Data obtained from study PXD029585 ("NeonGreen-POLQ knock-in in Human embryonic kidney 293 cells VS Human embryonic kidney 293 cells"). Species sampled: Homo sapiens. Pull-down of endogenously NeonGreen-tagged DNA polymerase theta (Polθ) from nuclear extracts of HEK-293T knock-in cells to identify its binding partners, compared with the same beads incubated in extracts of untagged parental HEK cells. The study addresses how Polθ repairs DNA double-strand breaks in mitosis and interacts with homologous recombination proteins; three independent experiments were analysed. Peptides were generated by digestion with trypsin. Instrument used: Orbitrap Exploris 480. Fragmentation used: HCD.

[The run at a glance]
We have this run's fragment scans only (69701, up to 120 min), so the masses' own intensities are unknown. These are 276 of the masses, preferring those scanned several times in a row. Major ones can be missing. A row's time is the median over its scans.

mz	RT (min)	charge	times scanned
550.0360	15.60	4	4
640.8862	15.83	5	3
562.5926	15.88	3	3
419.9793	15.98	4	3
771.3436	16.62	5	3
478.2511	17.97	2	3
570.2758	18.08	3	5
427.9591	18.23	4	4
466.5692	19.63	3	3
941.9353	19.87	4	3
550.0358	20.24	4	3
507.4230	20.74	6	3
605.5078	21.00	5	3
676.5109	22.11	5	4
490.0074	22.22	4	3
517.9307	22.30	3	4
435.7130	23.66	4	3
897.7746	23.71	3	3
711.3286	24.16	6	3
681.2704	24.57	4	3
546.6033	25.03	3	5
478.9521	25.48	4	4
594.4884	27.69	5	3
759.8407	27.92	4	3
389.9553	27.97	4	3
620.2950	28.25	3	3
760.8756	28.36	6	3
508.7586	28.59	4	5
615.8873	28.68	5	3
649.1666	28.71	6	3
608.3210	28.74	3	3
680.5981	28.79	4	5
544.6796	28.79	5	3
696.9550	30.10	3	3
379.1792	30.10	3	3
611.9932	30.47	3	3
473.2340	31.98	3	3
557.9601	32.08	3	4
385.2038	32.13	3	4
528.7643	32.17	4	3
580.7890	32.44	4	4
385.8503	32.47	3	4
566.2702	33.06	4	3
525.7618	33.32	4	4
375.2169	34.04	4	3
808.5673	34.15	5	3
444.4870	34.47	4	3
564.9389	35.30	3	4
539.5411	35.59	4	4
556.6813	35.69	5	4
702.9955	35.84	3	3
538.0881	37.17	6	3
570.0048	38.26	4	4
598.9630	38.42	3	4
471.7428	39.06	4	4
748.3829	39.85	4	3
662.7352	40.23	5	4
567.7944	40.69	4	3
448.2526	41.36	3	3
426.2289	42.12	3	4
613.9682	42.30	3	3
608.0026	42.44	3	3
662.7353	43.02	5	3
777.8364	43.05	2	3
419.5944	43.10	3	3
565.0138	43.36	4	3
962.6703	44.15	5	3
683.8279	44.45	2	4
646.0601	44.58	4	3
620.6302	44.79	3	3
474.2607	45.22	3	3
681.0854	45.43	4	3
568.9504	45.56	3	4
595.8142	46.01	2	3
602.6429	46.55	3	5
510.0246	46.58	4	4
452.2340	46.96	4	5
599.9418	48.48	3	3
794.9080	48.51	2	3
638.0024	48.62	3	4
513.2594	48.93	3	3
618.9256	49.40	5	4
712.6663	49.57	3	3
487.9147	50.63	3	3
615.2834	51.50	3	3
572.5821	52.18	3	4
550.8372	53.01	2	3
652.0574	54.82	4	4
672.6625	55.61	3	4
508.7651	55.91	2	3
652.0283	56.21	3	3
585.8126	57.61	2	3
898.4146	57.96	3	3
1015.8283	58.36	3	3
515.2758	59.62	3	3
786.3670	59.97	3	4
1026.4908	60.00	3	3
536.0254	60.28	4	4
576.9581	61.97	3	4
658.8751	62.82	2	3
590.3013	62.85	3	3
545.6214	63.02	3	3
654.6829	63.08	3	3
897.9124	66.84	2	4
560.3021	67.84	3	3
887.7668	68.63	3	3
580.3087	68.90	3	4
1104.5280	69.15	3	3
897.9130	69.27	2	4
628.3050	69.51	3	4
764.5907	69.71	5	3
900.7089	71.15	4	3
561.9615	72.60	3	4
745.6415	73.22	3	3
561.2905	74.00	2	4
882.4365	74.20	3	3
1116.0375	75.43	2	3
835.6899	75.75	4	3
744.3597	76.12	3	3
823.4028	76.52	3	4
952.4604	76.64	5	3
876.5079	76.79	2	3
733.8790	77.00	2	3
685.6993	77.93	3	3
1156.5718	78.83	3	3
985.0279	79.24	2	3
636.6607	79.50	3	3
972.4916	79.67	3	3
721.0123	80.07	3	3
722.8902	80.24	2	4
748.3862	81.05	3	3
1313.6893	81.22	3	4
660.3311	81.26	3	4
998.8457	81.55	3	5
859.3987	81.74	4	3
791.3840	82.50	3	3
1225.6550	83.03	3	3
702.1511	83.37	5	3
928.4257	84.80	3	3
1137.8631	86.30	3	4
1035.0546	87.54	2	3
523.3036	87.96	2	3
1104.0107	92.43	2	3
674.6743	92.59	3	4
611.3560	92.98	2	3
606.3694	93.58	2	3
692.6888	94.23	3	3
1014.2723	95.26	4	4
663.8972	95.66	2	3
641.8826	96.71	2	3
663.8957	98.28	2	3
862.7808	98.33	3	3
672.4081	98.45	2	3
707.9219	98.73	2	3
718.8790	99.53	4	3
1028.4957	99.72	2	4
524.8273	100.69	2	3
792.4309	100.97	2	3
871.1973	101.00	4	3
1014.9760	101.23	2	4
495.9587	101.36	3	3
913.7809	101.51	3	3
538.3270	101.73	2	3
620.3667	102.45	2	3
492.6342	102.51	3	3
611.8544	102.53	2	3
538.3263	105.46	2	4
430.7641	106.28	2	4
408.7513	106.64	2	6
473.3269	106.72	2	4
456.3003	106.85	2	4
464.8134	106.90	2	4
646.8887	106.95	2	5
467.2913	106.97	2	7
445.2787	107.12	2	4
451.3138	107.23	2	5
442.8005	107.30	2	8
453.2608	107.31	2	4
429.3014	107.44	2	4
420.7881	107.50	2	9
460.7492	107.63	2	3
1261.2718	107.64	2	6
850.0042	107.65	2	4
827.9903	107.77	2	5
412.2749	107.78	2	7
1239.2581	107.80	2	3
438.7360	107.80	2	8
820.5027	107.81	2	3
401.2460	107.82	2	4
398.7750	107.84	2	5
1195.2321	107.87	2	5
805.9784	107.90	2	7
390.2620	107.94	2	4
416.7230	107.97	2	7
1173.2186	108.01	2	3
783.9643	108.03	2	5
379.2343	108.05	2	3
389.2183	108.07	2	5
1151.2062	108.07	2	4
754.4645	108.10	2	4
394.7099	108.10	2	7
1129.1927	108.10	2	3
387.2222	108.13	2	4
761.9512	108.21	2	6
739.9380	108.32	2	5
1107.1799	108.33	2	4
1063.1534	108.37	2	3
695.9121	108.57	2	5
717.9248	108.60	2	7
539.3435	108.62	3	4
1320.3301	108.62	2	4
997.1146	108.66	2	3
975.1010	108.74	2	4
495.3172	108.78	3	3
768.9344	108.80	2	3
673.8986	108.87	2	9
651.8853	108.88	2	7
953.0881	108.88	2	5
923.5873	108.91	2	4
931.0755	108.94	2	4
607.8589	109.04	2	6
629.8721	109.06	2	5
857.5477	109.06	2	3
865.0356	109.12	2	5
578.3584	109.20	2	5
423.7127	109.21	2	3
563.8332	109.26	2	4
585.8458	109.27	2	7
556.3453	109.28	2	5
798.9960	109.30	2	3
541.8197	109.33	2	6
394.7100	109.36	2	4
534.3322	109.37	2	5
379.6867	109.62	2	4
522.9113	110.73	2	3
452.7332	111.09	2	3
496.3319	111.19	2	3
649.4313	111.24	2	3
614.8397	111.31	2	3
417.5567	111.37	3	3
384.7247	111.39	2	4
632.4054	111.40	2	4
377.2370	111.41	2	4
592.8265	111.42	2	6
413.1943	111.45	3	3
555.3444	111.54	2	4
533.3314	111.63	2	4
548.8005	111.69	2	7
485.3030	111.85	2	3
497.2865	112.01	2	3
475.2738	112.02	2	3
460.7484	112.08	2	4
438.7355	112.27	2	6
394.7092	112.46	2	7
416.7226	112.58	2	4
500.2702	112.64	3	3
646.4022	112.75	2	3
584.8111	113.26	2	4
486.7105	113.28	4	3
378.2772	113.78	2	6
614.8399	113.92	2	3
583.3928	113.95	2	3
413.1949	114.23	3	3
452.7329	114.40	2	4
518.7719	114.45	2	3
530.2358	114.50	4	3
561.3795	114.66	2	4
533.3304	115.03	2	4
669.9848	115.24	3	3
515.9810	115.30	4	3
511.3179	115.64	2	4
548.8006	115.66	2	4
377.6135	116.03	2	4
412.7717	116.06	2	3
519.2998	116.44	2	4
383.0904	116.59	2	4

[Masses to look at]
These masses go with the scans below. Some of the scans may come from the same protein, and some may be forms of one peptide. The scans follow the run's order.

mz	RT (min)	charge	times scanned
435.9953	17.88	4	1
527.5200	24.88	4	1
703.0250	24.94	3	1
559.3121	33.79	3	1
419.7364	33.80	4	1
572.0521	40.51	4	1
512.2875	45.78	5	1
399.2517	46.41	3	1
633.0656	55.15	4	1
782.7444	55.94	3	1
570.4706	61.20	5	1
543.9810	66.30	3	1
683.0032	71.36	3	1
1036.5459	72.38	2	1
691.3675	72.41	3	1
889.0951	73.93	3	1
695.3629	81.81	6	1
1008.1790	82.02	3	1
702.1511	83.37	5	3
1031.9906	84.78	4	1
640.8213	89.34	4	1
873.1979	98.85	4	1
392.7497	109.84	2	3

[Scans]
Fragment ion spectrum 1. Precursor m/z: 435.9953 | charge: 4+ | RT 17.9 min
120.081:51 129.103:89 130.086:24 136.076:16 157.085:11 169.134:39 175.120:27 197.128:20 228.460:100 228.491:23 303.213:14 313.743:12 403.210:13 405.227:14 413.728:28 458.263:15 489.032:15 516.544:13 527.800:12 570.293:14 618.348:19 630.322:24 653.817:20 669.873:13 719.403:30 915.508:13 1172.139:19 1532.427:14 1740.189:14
Candidate sequences:
  RDETKPVPVTSEVKR | 90%
Source protein: N-acetyltransferase ESCO1 (ESCO1, Q5FWF5)
Labelled peaks:
175.120 → y1
303.213 → y2
413.728 → b7 2+
458.263 → y8 2+
618.348 → y5
630.322 → b5
719.403 → y6
915.508 → y8

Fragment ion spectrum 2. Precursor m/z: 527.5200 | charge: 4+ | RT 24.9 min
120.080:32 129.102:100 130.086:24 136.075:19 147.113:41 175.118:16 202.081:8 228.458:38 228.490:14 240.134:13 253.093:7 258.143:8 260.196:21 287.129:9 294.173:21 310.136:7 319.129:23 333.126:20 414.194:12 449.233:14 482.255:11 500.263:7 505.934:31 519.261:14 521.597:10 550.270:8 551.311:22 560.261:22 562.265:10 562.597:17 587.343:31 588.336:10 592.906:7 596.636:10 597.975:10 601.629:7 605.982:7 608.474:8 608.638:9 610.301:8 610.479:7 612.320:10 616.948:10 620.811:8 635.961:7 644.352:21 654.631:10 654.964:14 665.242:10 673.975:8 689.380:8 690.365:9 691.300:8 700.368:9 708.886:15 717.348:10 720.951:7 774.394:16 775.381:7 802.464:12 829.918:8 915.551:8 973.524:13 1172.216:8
Candidate sequences:
  KESSQMESVKEEKPTEIK | 99%
Source protein: N-acetyltransferase ESCO1 (ESCO1, Q5FWF5)
Labelled peaks:
129.102 → y1-H2O
130.086 → y1-NH3
147.113 → y1
240.134 → b2-H2O
258.143 → b2
260.196 → y2
294.173 → y5 2+
414.194 → b4-H2O
551.311 → y9 2+
560.261 → b5
587.343 → y5
644.352 → y11 2+
691.300 → b6
700.368 → y12-NH3 2+
708.886 → y12 2+
774.394 → y13 2+
829.918 → y14-NH3 2+
973.524 → y8

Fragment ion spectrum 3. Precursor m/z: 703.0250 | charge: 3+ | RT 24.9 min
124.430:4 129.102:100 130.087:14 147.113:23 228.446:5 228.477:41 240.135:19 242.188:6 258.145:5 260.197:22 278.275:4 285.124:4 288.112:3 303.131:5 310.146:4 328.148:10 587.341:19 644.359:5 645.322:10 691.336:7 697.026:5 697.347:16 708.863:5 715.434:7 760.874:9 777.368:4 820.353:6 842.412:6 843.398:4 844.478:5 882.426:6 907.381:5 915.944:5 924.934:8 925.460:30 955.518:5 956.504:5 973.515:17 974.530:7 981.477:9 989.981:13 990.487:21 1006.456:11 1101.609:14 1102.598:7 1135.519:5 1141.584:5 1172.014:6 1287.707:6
The same neutral mass as scan 2, in a different charge state and at about the same time. The peaks in common include scan 2's b2, y1, y2, y5, y8 and y11 2+.
Candidate sequences:
  KESSQMESVKEEKPTEIK | 99%
Source protein: N-acetyltransferase ESCO1 (ESCO1, Q5FWF5)
Labelled peaks:
129.102 → y1-H2O
130.087 → y1-NH3
147.113 → y1
240.135 → b2-H2O
242.188 → y2-H2O
258.145 → b2
260.197 → y2
303.131 → int. SSQ
328.148 → b3-NH3
587.341 → y5
644.359 → y11 2+
697.026 → precursor-H2O 3+
697.347 → precursor-NH3 3+
715.434 → y6
760.874 → b13 2+
820.353 → b7
844.478 → y7
907.381 → b8
925.460 → y16 2+
955.518 → y8-H2O
956.504 → y8-NH3
973.515 → y8
981.477 → y17-NH3 2+
989.981 → y17 2+
990.487 → y17 2+ isotope
1006.456 → b9
1101.609 → y9
1287.707 → y11

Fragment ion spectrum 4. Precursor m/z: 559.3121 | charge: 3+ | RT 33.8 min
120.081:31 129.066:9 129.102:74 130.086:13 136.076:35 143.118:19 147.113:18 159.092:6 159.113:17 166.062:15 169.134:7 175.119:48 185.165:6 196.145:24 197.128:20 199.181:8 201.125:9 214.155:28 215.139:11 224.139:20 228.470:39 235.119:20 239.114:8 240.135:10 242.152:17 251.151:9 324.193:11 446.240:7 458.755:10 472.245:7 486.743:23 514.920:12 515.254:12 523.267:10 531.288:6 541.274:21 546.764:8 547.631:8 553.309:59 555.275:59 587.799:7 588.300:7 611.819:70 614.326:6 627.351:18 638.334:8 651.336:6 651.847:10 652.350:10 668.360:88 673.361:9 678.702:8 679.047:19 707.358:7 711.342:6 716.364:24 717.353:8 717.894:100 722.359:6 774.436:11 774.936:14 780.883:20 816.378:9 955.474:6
Candidate sequences:
  QLVLLHREEGAGPTR | 99%
Source protein: Patatin-like phospholipase domain-containing protein 6 (PNPLA6, Q8IY17)
Labelled peaks:
129.066 → int. GA
175.119 → y1
214.155 → a2
224.139 → b2-H2O
242.152 → b2
251.151 → int. LH
324.193 → b3-NH3
486.743 → y9 2+
541.274 → y6-NH3
546.764 → y10-NH3 2+
553.309 → precursor-H2O 3+
555.275 → y10 2+
611.819 → y11 2+
652.350 → b12 2+
668.360 → y12 2+
717.894 → y13 2+
774.436 → y14 2+
774.936 → y14 2+ isotope
816.378 → y8

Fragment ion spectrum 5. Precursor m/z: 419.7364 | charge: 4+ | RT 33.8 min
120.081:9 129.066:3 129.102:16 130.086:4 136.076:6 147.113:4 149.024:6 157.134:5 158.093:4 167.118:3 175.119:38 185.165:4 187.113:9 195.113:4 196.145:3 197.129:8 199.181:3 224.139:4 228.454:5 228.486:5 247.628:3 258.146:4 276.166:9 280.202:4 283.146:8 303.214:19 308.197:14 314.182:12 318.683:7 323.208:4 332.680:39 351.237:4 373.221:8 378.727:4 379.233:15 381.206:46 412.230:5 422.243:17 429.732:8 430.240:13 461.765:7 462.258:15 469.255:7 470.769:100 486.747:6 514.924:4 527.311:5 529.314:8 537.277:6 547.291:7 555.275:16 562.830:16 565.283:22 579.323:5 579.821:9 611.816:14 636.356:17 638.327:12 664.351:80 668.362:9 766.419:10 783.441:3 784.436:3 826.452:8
The same neutral mass as scan 4, at another charge and at about the same time. The peaks in common include scan 4's y1, y9 2+, y10 2+, y11 2+ and y12 2+.
Candidate sequences:
  QLVLLHREEGAGPTR | 99%
Source protein: Patatin-like phospholipase domain-containing protein 6 (PNPLA6, Q8IY17)
Labelled peaks:
158.093 → y1-NH3
175.119 → y1
187.113 → y3 2+
224.139 → b2-H2O
276.166 → y2
323.208 → b3-H2O
373.221 → y3
412.230 → y4-H2O
430.240 → y4
486.747 → y9 2+
555.275 → y10 2+
579.323 → b10-H2O 2+
579.821 → b10-NH3 2+
611.816 → y11 2+
668.362 → y12 2+

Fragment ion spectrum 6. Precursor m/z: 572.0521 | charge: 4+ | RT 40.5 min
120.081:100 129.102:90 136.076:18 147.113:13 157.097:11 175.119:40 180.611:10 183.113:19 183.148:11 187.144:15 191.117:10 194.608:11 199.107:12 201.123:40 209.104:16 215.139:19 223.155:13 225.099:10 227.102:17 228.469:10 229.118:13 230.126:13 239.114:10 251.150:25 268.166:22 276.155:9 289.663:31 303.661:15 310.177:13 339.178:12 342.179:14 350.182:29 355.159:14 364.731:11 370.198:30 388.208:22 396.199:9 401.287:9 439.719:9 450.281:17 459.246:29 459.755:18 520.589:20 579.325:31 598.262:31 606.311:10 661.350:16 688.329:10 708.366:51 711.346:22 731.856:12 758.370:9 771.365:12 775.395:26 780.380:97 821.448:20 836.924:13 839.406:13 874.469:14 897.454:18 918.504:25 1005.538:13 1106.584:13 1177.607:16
Candidate sequences:
  EVVATLLPSAKEQQKEEEEK | 90%
Source protein: Motile sperm domain-containing protein 1 (MOSPD1, Q9UJG1)
Labelled peaks:
129.102 → y1-H2O
147.113 → y1
201.123 → a2
229.118 → b2
276.155 → y2
310.177 → b3-H2O
520.589 → y13 3+
731.856 → y12 2+
780.380 → y13 2+
836.924 → y14 2+
Likely also present: HLHAFANSLKPEQASPSAHSHATSPLEEFKR [z=6] - y1 175.119, b2 251.150, b3 388.208, y3 450.281, b4 459.246, y4 579.325, b5 606.311, y5 708.366, y6 821.448, y7 918.504, y8 1005.538, y9 1106.584

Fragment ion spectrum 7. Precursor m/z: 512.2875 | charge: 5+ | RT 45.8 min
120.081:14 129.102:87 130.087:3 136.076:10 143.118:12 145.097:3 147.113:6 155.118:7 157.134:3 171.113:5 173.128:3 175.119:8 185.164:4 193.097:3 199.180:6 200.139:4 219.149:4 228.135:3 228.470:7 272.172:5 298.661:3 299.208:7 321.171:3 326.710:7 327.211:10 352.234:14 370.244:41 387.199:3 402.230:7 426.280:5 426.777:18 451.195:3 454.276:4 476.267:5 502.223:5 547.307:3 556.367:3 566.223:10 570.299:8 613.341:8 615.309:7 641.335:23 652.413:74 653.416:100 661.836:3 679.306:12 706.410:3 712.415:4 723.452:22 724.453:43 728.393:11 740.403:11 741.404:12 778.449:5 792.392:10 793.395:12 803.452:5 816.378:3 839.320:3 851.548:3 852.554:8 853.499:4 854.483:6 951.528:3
Candidate sequences:
  ATTVHAVRDTELAKLPEGTLGHIK | 60%
  other | 40%
Source protein: Patatin-like phospholipase domain-containing protein 6 (PNPLA6, Q8IY17), if the peptide is right
Labelled peaks:
129.102 → y1-H2O
130.087 → y1-NH3
145.097 → a2
147.113 → y1
454.276 → y4
476.267 → y9 2+
951.528 → y9
Likely also present: ARDINAVLIDM[Oxidation]ER [z=3] - y1 175.119, y3 451.195, y4 566.223, b5 570.299, b6 641.335, y5 679.306, b7 740.403, y6 792.392

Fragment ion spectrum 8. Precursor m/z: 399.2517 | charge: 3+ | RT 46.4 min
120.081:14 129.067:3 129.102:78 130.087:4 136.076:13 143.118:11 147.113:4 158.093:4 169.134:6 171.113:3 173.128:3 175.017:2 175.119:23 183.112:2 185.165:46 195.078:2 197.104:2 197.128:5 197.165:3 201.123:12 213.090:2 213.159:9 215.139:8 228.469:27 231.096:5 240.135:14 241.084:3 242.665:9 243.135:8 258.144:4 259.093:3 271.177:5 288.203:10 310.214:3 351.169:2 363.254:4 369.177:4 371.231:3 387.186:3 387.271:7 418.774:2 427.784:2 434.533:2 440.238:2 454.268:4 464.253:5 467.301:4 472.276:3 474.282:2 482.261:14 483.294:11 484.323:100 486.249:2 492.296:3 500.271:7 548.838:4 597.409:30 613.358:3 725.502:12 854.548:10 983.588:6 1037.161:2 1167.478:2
Candidate sequences:
  VIEEKLPVIR | 99%
Source protein: N-acetyltransferase ESCO1 (ESCO1, Q5FWF5)
Labelled peaks:
158.093 → y1-NH3
169.134 → int. PV-CO
175.119 → y1
185.165 → a2
197.128 → int. PV
213.159 → b2
215.139 → int. IE-CO
231.096 → int. EE-CO
240.135 → int. EK-H2O
241.084 → int. EE-H2O
242.665 → y4 2+
243.135 → int. IE
258.144 → int. EK
259.093 → int. EE
271.177 → y2-NH3
288.203 → y2
310.214 → int. LPV
363.254 → y6 2+
369.177 → int. EEK-H2O
371.231 → int. EKL
387.186 → int. EEK
387.271 → y3
418.774 → y7-H2O 2+
467.301 → y4-NH3
483.294 → y8-H2O 2+
484.323 → y4
492.296 → y8 2+
500.271 → int. IEEK
548.838 → y9 2+
597.409 → y5
725.502 → y6
854.548 → y7
983.588 → y8

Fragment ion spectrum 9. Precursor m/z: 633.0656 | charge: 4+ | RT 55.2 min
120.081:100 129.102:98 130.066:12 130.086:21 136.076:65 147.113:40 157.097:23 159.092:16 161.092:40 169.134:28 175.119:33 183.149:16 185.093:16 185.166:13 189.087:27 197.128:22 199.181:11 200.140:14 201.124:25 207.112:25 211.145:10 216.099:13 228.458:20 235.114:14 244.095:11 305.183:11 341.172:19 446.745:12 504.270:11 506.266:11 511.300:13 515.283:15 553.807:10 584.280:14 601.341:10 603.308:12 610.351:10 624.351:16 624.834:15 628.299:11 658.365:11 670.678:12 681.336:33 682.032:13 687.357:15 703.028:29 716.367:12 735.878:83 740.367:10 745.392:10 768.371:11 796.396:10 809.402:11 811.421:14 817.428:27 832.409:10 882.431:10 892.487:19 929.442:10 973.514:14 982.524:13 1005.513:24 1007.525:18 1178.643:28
Candidate sequences:
  TSFSPPALEM[Oxidation]HHPVTQSTFLGTK | 90%
Source protein: N-acetyltransferase ESCO1 (ESCO1, Q5FWF5)
Labelled peaks:
120.081 → imm F
129.102 → y1-H2O
130.086 → y1-NH3
147.113 → y1
161.092 → a2
189.087 → b2
201.124 → y4-NH3 2+
305.183 → y3
670.678 → y18 3+
703.028 → y19 3+
973.514 → y18-CH4SO 2+
982.524 → y9
1005.513 → y18 2+
1178.643 → y11

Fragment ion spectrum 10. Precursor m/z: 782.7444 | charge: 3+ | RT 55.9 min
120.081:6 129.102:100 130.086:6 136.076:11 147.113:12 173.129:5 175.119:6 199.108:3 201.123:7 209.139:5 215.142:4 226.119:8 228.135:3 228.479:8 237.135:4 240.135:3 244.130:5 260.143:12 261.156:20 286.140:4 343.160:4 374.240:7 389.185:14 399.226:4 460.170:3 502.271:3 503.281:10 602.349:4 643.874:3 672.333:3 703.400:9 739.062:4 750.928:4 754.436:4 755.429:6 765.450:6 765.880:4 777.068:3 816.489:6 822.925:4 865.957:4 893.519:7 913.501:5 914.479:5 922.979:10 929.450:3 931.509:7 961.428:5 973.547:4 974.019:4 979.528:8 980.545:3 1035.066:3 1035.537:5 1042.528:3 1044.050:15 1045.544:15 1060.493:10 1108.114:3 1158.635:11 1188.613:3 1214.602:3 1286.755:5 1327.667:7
Candidate sequences:
  MKEINSEEVKINDITVEINK | 99%
Source protein: N-acetyltransferase ESCO1 (ESCO1, Q5FWF5)
Labelled peaks:
129.102 → y1-H2O
130.086 → y1-NH3
147.113 → y1
173.129 → int. TV-CO
201.123 → int. TV
228.135 → int. IN
244.130 → y2-NH3
260.143 → b2
261.156 → y2
343.160 → int. IND
374.240 → y3
389.185 → b3
460.170 → int. NSEE
502.271 → b4
503.281 → y4
602.349 → y5
643.874 → y11 2+
703.400 → y6
739.062 → y19 3+
765.880 → b13 2+
777.068 → precursor-NH3 3+
816.489 → y7
865.957 → y15 2+
913.501 → y8-H2O
914.479 → y8-NH3
922.979 → y16 2+
931.509 → y8
961.428 → b8
979.528 → y17 2+
1035.537 → y18-NH3 2+
1044.050 → y18 2+
1045.544 → y9
1060.493 → b9
1108.114 → y19 2+
1158.635 → y10
1188.613 → b10
1286.755 → y11

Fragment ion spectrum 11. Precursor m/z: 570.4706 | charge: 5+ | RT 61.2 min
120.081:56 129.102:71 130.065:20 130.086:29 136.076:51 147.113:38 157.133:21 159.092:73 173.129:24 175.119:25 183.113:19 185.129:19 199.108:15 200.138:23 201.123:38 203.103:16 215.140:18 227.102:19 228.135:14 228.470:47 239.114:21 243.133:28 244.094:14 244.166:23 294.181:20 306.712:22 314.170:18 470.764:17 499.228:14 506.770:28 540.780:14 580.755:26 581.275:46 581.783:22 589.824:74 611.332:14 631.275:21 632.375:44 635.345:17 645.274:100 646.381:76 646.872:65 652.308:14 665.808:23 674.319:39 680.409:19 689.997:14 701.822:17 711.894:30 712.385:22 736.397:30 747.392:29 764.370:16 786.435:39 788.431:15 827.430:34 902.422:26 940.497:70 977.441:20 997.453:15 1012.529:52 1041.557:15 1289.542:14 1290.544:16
Candidate sequences: none found

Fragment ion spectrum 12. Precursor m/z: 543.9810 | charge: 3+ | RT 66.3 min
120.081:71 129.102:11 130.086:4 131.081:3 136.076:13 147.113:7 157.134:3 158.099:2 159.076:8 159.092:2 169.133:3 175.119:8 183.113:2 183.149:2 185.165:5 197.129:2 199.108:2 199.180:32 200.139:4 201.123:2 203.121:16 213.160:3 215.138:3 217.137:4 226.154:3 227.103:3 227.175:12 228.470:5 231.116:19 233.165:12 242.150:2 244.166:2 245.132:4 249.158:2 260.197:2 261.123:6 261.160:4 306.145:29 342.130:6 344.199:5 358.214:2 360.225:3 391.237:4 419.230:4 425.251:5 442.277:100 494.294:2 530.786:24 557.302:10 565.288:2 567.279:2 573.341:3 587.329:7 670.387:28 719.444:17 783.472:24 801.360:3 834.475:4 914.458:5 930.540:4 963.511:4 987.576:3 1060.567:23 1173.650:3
Candidate sequences:
  IIMVLPEDPKYALK | 99%
Source protein: N-acetyltransferase ESCO1 (ESCO1, Q5FWF5)
Labelled peaks:
129.102 → y1-H2O
130.086 → y1-NH3
136.076 → imm Y
147.113 → y1
199.180 → a2
227.175 → b2
260.197 → y2
342.130 → int. PED
344.199 → int. IMV
358.214 → b3
360.225 → y6 2+
494.294 → y4
530.786 → y9 2+
567.279 → int. PEDPK
573.341 → int. PKYAL
587.329 → y10 2+
719.444 → y6
834.475 → y7
963.511 → y8
1060.567 → y9
1173.650 → y10

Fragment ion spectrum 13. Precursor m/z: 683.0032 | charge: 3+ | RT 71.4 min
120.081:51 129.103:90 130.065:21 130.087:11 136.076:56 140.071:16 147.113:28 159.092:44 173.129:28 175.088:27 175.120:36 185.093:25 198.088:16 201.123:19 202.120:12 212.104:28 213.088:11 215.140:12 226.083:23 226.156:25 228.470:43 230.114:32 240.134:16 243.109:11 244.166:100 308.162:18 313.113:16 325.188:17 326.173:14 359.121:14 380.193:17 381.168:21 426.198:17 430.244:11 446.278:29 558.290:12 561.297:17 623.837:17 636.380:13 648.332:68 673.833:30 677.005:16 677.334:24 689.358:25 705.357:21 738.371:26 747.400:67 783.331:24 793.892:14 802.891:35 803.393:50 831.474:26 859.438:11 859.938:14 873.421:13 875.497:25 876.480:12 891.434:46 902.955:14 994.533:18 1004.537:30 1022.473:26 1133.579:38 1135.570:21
Candidate sequences:
  QNSIENDIEEKVSDLASR | 99%
Source protein: Nucleosome-remodeling factor subunit BPTF (BPTF, Q12830)
Labelled peaks:
175.120 → y1
226.083 → b2-NH3
243.109 → b2
313.113 → b3-NH3
359.121 → int. END
426.198 → b4-NH3
446.278 → y4
558.290 → y10-H2O 2+
561.297 → y5
623.837 → y11 2+
648.332 → y6
677.005 → precursor-H2O 3+
677.334 → precursor-NH3 3+
738.371 → y13 2+
747.400 → y7
783.331 → b7-H2O
793.892 → y14-H2O 2+
802.891 → y14 2+
803.393 → y14 2+ isotope
859.438 → y15 2+
859.938 → y15 2+ isotope
875.497 → y8
902.955 → y16 2+
1004.537 → y9
1133.579 → y10

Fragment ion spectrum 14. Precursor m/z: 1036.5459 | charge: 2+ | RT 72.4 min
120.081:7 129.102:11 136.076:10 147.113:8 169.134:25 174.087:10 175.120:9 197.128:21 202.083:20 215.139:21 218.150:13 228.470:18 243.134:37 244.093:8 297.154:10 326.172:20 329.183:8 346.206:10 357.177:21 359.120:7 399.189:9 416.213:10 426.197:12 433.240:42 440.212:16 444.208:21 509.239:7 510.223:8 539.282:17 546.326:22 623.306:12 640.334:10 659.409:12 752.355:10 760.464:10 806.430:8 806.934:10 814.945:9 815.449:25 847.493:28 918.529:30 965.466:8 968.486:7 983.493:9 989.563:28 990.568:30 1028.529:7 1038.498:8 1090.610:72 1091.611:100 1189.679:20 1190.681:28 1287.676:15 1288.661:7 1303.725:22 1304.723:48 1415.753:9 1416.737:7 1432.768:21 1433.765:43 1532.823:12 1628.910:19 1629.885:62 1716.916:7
Candidate sequences:
  LENSPVENVTAASTLLSQAK | 99%
Source protein: N-acetyltransferase ESCO1 (ESCO1, Q5FWF5)
Labelled peaks:
129.102 → y1-H2O
147.113 → y1
169.134 → int. PV-CO
174.087 → int. NS-CO
197.128 → int. PV
202.083 → int. NS
215.139 → a2
218.150 → y2
243.134 → b2
244.093 → int. EN
326.172 → int. PVE
329.183 → a3
346.206 → y3
357.177 → b3
416.213 → y4-NH3
426.197 → b4-H2O
433.240 → y4
440.212 → int. PVEN
444.208 → b4
539.282 → int. PVENV
546.326 → y5
623.306 → b6-NH3
640.334 → b6
659.409 → y6
752.355 → b7-NH3
760.464 → y7
806.430 → y16-NH3 2+
806.934 → y16-NH3 2+ isotope
814.945 → y16 2+
847.493 → y8
918.529 → y9
965.466 → b9-NH3
989.563 → y10
990.568 → y10 isotope
1090.610 → y11
1189.679 → y12
1190.681 → y12 isotope
1303.725 → y13
1415.753 → y14-NH3
1432.768 → y14

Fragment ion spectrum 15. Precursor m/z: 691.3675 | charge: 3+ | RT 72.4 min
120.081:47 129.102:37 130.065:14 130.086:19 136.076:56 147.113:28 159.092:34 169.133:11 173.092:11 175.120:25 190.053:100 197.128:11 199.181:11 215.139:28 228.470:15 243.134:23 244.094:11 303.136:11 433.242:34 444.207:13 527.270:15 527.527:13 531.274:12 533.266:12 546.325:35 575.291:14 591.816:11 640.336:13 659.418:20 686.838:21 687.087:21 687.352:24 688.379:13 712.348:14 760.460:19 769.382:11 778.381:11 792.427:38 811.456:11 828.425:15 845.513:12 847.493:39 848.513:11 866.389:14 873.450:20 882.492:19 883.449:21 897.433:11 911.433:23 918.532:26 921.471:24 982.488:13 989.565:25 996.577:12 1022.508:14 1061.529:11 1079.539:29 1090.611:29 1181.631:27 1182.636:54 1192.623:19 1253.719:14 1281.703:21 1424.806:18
The same neutral mass as scan 14, at another charge and at about the same time. Shared peaks include that scan's y4, y5, y6, y7, y8, y9, y10 and y11.
Candidate sequences:
  LENSPVENVTAASTLLSQAK | 99%
Source protein: N-acetyltransferase ESCO1 (ESCO1, Q5FWF5)
Labelled peaks:
129.102 → y1-H2O
130.086 → y1-NH3
147.113 → y1
215.139 → a2
243.134 → b2
433.242 → y4
444.207 → b4
546.325 → y5
640.336 → b6
659.418 → y6
760.460 → y7
769.382 → b7
847.493 → y8
866.389 → b8-NH3
918.532 → y9
982.488 → b9
989.565 → y10
1090.611 → y11

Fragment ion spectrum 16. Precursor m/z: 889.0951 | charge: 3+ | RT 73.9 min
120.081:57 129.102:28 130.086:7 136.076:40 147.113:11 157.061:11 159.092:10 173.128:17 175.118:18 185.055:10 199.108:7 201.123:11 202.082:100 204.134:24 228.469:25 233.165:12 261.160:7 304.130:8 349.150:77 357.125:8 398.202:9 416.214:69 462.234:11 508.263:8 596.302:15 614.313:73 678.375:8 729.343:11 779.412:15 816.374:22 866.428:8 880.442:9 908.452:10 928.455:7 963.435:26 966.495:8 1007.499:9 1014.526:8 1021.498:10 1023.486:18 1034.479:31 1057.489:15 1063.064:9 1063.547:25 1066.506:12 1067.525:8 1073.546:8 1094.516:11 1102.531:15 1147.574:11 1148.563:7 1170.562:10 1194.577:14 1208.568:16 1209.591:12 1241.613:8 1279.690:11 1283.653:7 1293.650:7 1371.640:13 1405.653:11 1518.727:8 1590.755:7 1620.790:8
Candidate sequences:
  SNFIYGSYLSKEEIAFSDPTPDGK | 99%
Source protein: N-acetyltransferase ESCO1 (ESCO1, Q5FWF5)
Labelled peaks:
120.081 → imm F
129.102 → y1-H2O
130.086 → y1-NH3
136.076 → imm Y
147.113 → y1
173.128 → int. LS-CO
185.055 → b2-NH3
199.108 → int. PT
201.123 → int. LS
202.082 → b2
204.134 → y2
233.165 → int. FI-CO
261.160 → int. FI
349.150 → b3
398.202 → y4-H2O
416.214 → y4
462.234 → b4
596.302 → y6-H2O
614.313 → y6
729.343 → y7
816.374 → y8
963.435 → y9
1034.479 → y10
1066.506 → b19-NH3 2+
1102.531 → y20 2+
1147.574 → y11
1371.640 → b12-H2O
1405.653 → y13
1518.727 → b13
1620.790 → y15

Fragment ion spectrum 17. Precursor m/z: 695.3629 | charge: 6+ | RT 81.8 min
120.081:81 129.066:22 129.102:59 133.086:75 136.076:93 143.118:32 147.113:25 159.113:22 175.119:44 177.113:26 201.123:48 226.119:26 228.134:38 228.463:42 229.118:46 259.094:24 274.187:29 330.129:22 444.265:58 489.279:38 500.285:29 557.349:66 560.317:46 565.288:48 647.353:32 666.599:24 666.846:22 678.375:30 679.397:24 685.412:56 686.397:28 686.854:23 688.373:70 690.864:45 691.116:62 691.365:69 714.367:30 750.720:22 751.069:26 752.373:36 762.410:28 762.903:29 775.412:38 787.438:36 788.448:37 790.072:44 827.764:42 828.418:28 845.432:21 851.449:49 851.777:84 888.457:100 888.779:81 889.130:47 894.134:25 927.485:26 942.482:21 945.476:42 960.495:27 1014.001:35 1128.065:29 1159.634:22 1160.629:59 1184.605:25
Candidate sequences:
  KMALIQMGSVEEAVQALIDLHNHDLGENHHLRVSFSK | 90%
Source protein: Polypyrimidine tract-binding protein 1 (PTBP1, P26599)
Labelled peaks:
120.081 → imm F
129.102 → y1-H2O
147.113 → y1
330.129 → int. EEA
444.265 → b4
557.349 → b5
685.412 → b6
752.373 → y19 3+
762.410 → y13 2+
790.072 → y20 3+
827.764 → y21 3+
851.449 → y22 3+
851.777 → y22 3+ isotope
888.457 → y15 2+
894.134 → y23 3+
942.482 → b9-H2O
945.476 → y16 2+
960.495 → b9
1014.001 → y17 2+
1128.065 → y19 2+
1184.605 → y20 2+

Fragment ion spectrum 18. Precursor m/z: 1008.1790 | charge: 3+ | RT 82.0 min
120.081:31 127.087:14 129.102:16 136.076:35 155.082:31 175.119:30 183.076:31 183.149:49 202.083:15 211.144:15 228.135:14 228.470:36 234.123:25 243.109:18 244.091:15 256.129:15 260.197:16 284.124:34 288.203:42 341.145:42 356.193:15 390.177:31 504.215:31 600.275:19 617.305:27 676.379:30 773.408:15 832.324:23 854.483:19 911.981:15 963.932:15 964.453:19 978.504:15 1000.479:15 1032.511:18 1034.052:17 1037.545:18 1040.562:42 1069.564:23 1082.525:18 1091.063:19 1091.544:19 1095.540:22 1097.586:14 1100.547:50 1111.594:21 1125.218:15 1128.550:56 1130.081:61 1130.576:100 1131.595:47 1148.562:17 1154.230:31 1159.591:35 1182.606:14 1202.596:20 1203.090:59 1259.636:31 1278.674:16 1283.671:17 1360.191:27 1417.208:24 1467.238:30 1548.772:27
Candidate sequences:
  NFQNIFPPSATLHLS[Formyl]NIPPSVSEEDLK | 10%
  NFQNIFPPS[Formyl]ATLHLSNIPPSVSEEDLK | 10%
  NFQNIFPPSAT[Formyl]LHLSNIPPSVSEEDLK | 5%
  other | 75%
The doubt is over which residue is modified.
Source protein: Polypyrimidine tract-binding protein 1 (PTBP1, P26599), if the peptide is right
Labelled peaks for the first candidate:
120.081 → imm F
129.102 → y1-H2O
234.123 → a2
260.197 → y2
390.177 → b3
504.215 → b4
600.275 → b5-NH3
617.305 → b5
1100.547 → y10
1130.081 → y21 2+
1130.576 → y21 2+ isotope

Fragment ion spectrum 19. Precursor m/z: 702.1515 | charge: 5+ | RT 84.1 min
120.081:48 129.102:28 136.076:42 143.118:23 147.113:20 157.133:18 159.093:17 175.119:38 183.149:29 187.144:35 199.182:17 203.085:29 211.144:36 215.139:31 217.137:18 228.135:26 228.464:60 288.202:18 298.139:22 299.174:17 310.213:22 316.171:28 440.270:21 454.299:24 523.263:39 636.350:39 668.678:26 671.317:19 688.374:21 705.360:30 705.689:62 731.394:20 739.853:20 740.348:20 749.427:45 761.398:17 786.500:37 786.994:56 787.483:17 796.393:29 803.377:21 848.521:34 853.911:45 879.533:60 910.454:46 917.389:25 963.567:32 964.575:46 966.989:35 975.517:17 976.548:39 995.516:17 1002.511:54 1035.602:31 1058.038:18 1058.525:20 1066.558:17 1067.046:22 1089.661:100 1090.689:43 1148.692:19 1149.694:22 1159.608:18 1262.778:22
Candidate sequences:
  MALIQM[Oxidation]GSVEEAVQALIDLHNHDLGENHHLR | 90%
Source protein: Polypyrimidine tract-binding protein 1 (PTBP1, P26599)
Labelled peaks:
175.119 → y1
203.085 → b2
288.202 → y2
299.174 → int. AVQ
316.171 → b3
668.678 → y17 3+
671.317 → y11 2+
739.853 → y12 2+
796.393 → y13 2+
853.911 → y14 2+
910.454 → y15 2+
966.989 → y16 2+
975.517 → y8
1002.511 → y17 2+
1058.038 → y18-NH3 2+
1066.558 → y18 2+

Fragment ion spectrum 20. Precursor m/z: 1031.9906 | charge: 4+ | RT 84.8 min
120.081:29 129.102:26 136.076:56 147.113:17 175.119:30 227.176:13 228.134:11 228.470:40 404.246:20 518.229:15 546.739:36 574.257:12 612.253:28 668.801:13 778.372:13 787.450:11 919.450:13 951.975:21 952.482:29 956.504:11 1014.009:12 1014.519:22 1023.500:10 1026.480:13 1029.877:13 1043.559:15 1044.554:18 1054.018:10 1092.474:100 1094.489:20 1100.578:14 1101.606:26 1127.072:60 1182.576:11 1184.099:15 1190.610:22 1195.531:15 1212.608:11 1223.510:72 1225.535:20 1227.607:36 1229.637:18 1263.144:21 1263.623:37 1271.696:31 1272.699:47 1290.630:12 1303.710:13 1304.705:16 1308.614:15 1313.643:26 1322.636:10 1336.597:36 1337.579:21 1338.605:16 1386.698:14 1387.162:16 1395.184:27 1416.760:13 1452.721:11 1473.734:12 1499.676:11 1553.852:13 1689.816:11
Candidate sequences:
  RFGAVS[Dehydrated]CNVCGM[Oxidation]LYTASNPEDETQHLLFHNQFISAVK | 35%
  other | 65%
Source protein: N-acetyltransferase ESCO1 (ESCO1, Q5FWF5), if the peptide is right
Labelled peaks:
120.081 → imm F
129.102 → y1-H2O
136.076 → imm Y
147.113 → y1
228.134 → int. GAV
404.246 → y4
612.253 → b12 2+
668.801 → b13 2+
956.504 → y16 2+
1014.009 → y17 2+
1014.519 → y17 2+ isotope
1043.559 → y9
1044.554 → y9 isotope
1127.072 → y19 2+
1184.099 → y20 2+
1190.610 → y10
1223.510 → b12
1227.607 → y21 2+
1263.144 → y22 2+
1303.710 → y11
1304.705 → y11 isotope
1313.643 → y23 2+
1336.597 → b13
1395.184 → y24 2+
1499.676 → b14
1553.852 → y13

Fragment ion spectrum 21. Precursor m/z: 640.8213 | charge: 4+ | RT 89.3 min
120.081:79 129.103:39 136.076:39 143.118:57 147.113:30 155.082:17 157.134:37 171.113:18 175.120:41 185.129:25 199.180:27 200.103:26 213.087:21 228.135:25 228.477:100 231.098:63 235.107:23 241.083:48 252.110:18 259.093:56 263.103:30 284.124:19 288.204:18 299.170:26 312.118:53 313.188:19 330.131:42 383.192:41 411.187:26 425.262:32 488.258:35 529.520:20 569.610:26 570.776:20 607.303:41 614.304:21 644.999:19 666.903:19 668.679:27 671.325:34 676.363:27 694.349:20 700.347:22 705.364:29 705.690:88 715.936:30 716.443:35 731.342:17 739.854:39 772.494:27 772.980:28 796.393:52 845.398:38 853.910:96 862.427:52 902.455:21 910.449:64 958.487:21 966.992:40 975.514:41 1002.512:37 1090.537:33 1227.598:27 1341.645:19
Against scan 19, the neutral mass is about 946.47 Da lighter. The peaks in common include that scan's y11 2+, y12 2+, y13 2+, y14 2+, y15 2+, y16 2+, y17 2+ and y17 3+.
Candidate sequences:
  EEAVQALIDLHNHDLGENHHLR | 99%
Source protein: Polypyrimidine tract-binding protein 1 (PTBP1, P26599)
Labelled peaks:
143.118 → int. AV-CO
157.134 → int. AL-CO
171.113 → int. AV
175.120 → y1
185.129 → int. AL
200.103 → int. QA
228.135 → int. VQ
231.098 → a2
241.083 → b2-H2O
252.110 → int. HN
259.093 → b2
288.204 → y2
299.170 → int. AVQ
312.118 → b3-H2O
313.188 → int. QAL
330.131 → b3
411.187 → b4-H2O
425.262 → y3
488.258 → y8 2+
569.610 → y14 3+
607.303 → y15 3+
614.304 → y10 2+
644.999 → y16 3+
668.679 → y17 3+
671.325 → y11 2+
676.363 → y5
731.342 → y12-NH3 2+
739.854 → y12 2+
796.393 → y13 2+
845.398 → y7-NH3
853.910 → y14 2+
862.427 → y7
910.449 → y15 2+
958.487 → y8-NH3
966.992 → y16 2+
975.514 → y8
1002.512 → y17 2+
1090.537 → y9
1227.598 → y10
1341.645 → y11

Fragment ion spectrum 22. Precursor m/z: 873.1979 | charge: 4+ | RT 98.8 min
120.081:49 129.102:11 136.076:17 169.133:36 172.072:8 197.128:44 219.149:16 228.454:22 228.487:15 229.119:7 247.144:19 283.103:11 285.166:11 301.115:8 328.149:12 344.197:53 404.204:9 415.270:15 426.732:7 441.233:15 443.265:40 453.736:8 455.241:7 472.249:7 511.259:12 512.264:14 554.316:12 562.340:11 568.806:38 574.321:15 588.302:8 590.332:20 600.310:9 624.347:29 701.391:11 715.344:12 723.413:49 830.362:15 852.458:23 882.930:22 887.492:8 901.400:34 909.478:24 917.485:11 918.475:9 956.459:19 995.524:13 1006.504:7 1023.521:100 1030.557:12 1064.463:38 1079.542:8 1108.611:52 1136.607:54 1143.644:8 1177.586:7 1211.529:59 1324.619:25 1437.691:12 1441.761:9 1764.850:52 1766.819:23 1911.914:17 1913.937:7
Candidate sequences:
  RQPELVEGNLPVFVFPTELIFYADDQSTHK | 99%
Source protein: Motile sperm domain-containing protein 1 (MOSPD1, Q9UJG1)
Labelled peaks:
120.081 → imm F
129.102 → y1-H2O
136.076 → imm Y
169.133 → int. PV-CO
172.072 → int. GN
197.128 → int. PV
219.149 → int. VF-CO
229.119 → int. VE
247.144 → int. VF
283.103 → int. EGN-H2O
285.166 → b2
301.115 → int. EGN
328.149 → int. PTE
344.197 → int. PVF
426.732 → b7 2+
441.233 → int. PTEL
443.265 → int. PVFV
455.241 → b8 2+
472.249 → y4
511.259 → b4
512.264 → b9 2+
554.316 → int. PTELI
568.806 → b10 2+
590.332 → int. PVFVF
600.310 → y5
624.347 → b5
701.391 → int. PTELIF
715.344 → y6
723.413 → b6
830.362 → y7
852.458 → b7
882.930 → y15 2+
901.400 → y8
909.478 → b8
956.459 → y16 2+
995.524 → a9
1006.504 → b9-NH3
1023.521 → b9
1064.463 → y9
1108.611 → a10
1136.607 → b10
1177.586 → y20 2+
1211.529 → y10
1324.619 → y11
1437.691 → y12
1764.850 → y15
1911.914 → y16

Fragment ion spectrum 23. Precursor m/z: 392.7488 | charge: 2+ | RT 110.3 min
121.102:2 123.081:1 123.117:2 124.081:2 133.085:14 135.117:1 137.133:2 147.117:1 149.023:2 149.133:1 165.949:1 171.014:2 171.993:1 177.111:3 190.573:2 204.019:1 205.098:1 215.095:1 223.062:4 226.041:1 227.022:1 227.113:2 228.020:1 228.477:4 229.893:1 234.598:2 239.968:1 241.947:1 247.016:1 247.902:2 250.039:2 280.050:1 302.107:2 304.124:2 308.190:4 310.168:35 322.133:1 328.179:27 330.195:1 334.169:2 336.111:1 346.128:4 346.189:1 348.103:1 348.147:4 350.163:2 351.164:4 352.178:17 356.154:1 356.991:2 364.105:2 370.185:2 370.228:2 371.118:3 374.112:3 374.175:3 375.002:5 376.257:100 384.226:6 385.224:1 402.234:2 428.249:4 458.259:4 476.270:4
Candidate sequences: no reliable match

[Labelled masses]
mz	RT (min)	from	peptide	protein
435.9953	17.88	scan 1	RDETKPVPVTSEVKR	ESCO1
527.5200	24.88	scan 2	KESSQMESVKEEKPTEIK	ESCO1
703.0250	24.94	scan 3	KESSQMESVKEEKPTEIK	ESCO1
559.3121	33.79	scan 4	QLVLLHREEGAGPTR	PNPLA6
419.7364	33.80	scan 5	QLVLLHREEGAGPTR	PNPLA6
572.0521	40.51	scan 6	EVVATLLPSAKEQQKEEEEK	MOSPD1
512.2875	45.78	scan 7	ATTVHAVRDTELAKLPEGTLGHIK (uncertain)	PNPLA6, if the peptide is right
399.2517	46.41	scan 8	VIEEKLPVIR	ESCO1
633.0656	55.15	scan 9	TSFSPPALEM[Oxidation]HHPVTQSTFLGTK	ESCO1
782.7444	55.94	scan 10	MKEINSEEVKINDITVEINK	ESCO1
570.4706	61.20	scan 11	unassigned	-
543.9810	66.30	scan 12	IIMVLPEDPKYALK	ESCO1
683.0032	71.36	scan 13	QNSIENDIEEKVSDLASR	BPTF
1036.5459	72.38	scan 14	LENSPVENVTAASTLLSQAK	ESCO1
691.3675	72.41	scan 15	LENSPVENVTAASTLLSQAK	ESCO1
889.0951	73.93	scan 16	SNFIYGSYLSKEEIAFSDPTPDGK	ESCO1
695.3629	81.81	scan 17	KMALIQMGSVEEAVQALIDLHNHDLGENHHLRVSFSK	PTBP1
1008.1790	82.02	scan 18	NFQNIFPPSATLHLS[Formyl]NIPPSVSEEDLK (only a guess)	PTBP1, if the peptide is right
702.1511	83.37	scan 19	MALIQM[Oxidation]GSVEEAVQALIDLHNHDLGENHHLR	PTBP1
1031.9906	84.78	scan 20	RFGAVS[Dehydrated]CNVCGM[Oxidation]LYTASNPEDETQHLLFHNQFISAVK (only a guess)	ESCO1, if the peptide is right
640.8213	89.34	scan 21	EEAVQALIDLHNHDLGENHHLR	PTBP1
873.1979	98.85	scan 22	RQPELVEGNLPVFVFPTELIFYADDQSTHK	MOSPD1
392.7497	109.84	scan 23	unassigned	-

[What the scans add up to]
- Scans 1, 2, 3, 8, 9, 10, 12, 14, 15 and 16: 8 peptides of N-acetyltransferase ESCO1 (ESCO1, Q5FWF5). These scans cover residues 234-248, 323-340, 420-442, 455-474, 520-539, 667-680, 733-742 and 793-816 of its 840 residues. Scan 20 may belong here too.
- Scans 6 and 22: 2 peptides of Motile sperm domain-containing protein 1 (MOSPD1, Q9UJG1). These scans cover residues 6-35 and 112-131 of its 213 residues.
- Scans 17, 19 and 21: 3 peptides of Polypyrimidine tract-binding protein 1 (PTBP1, P26599). These scans cover residues 518-554 of its 557 residues. Scan 18 may belong here too.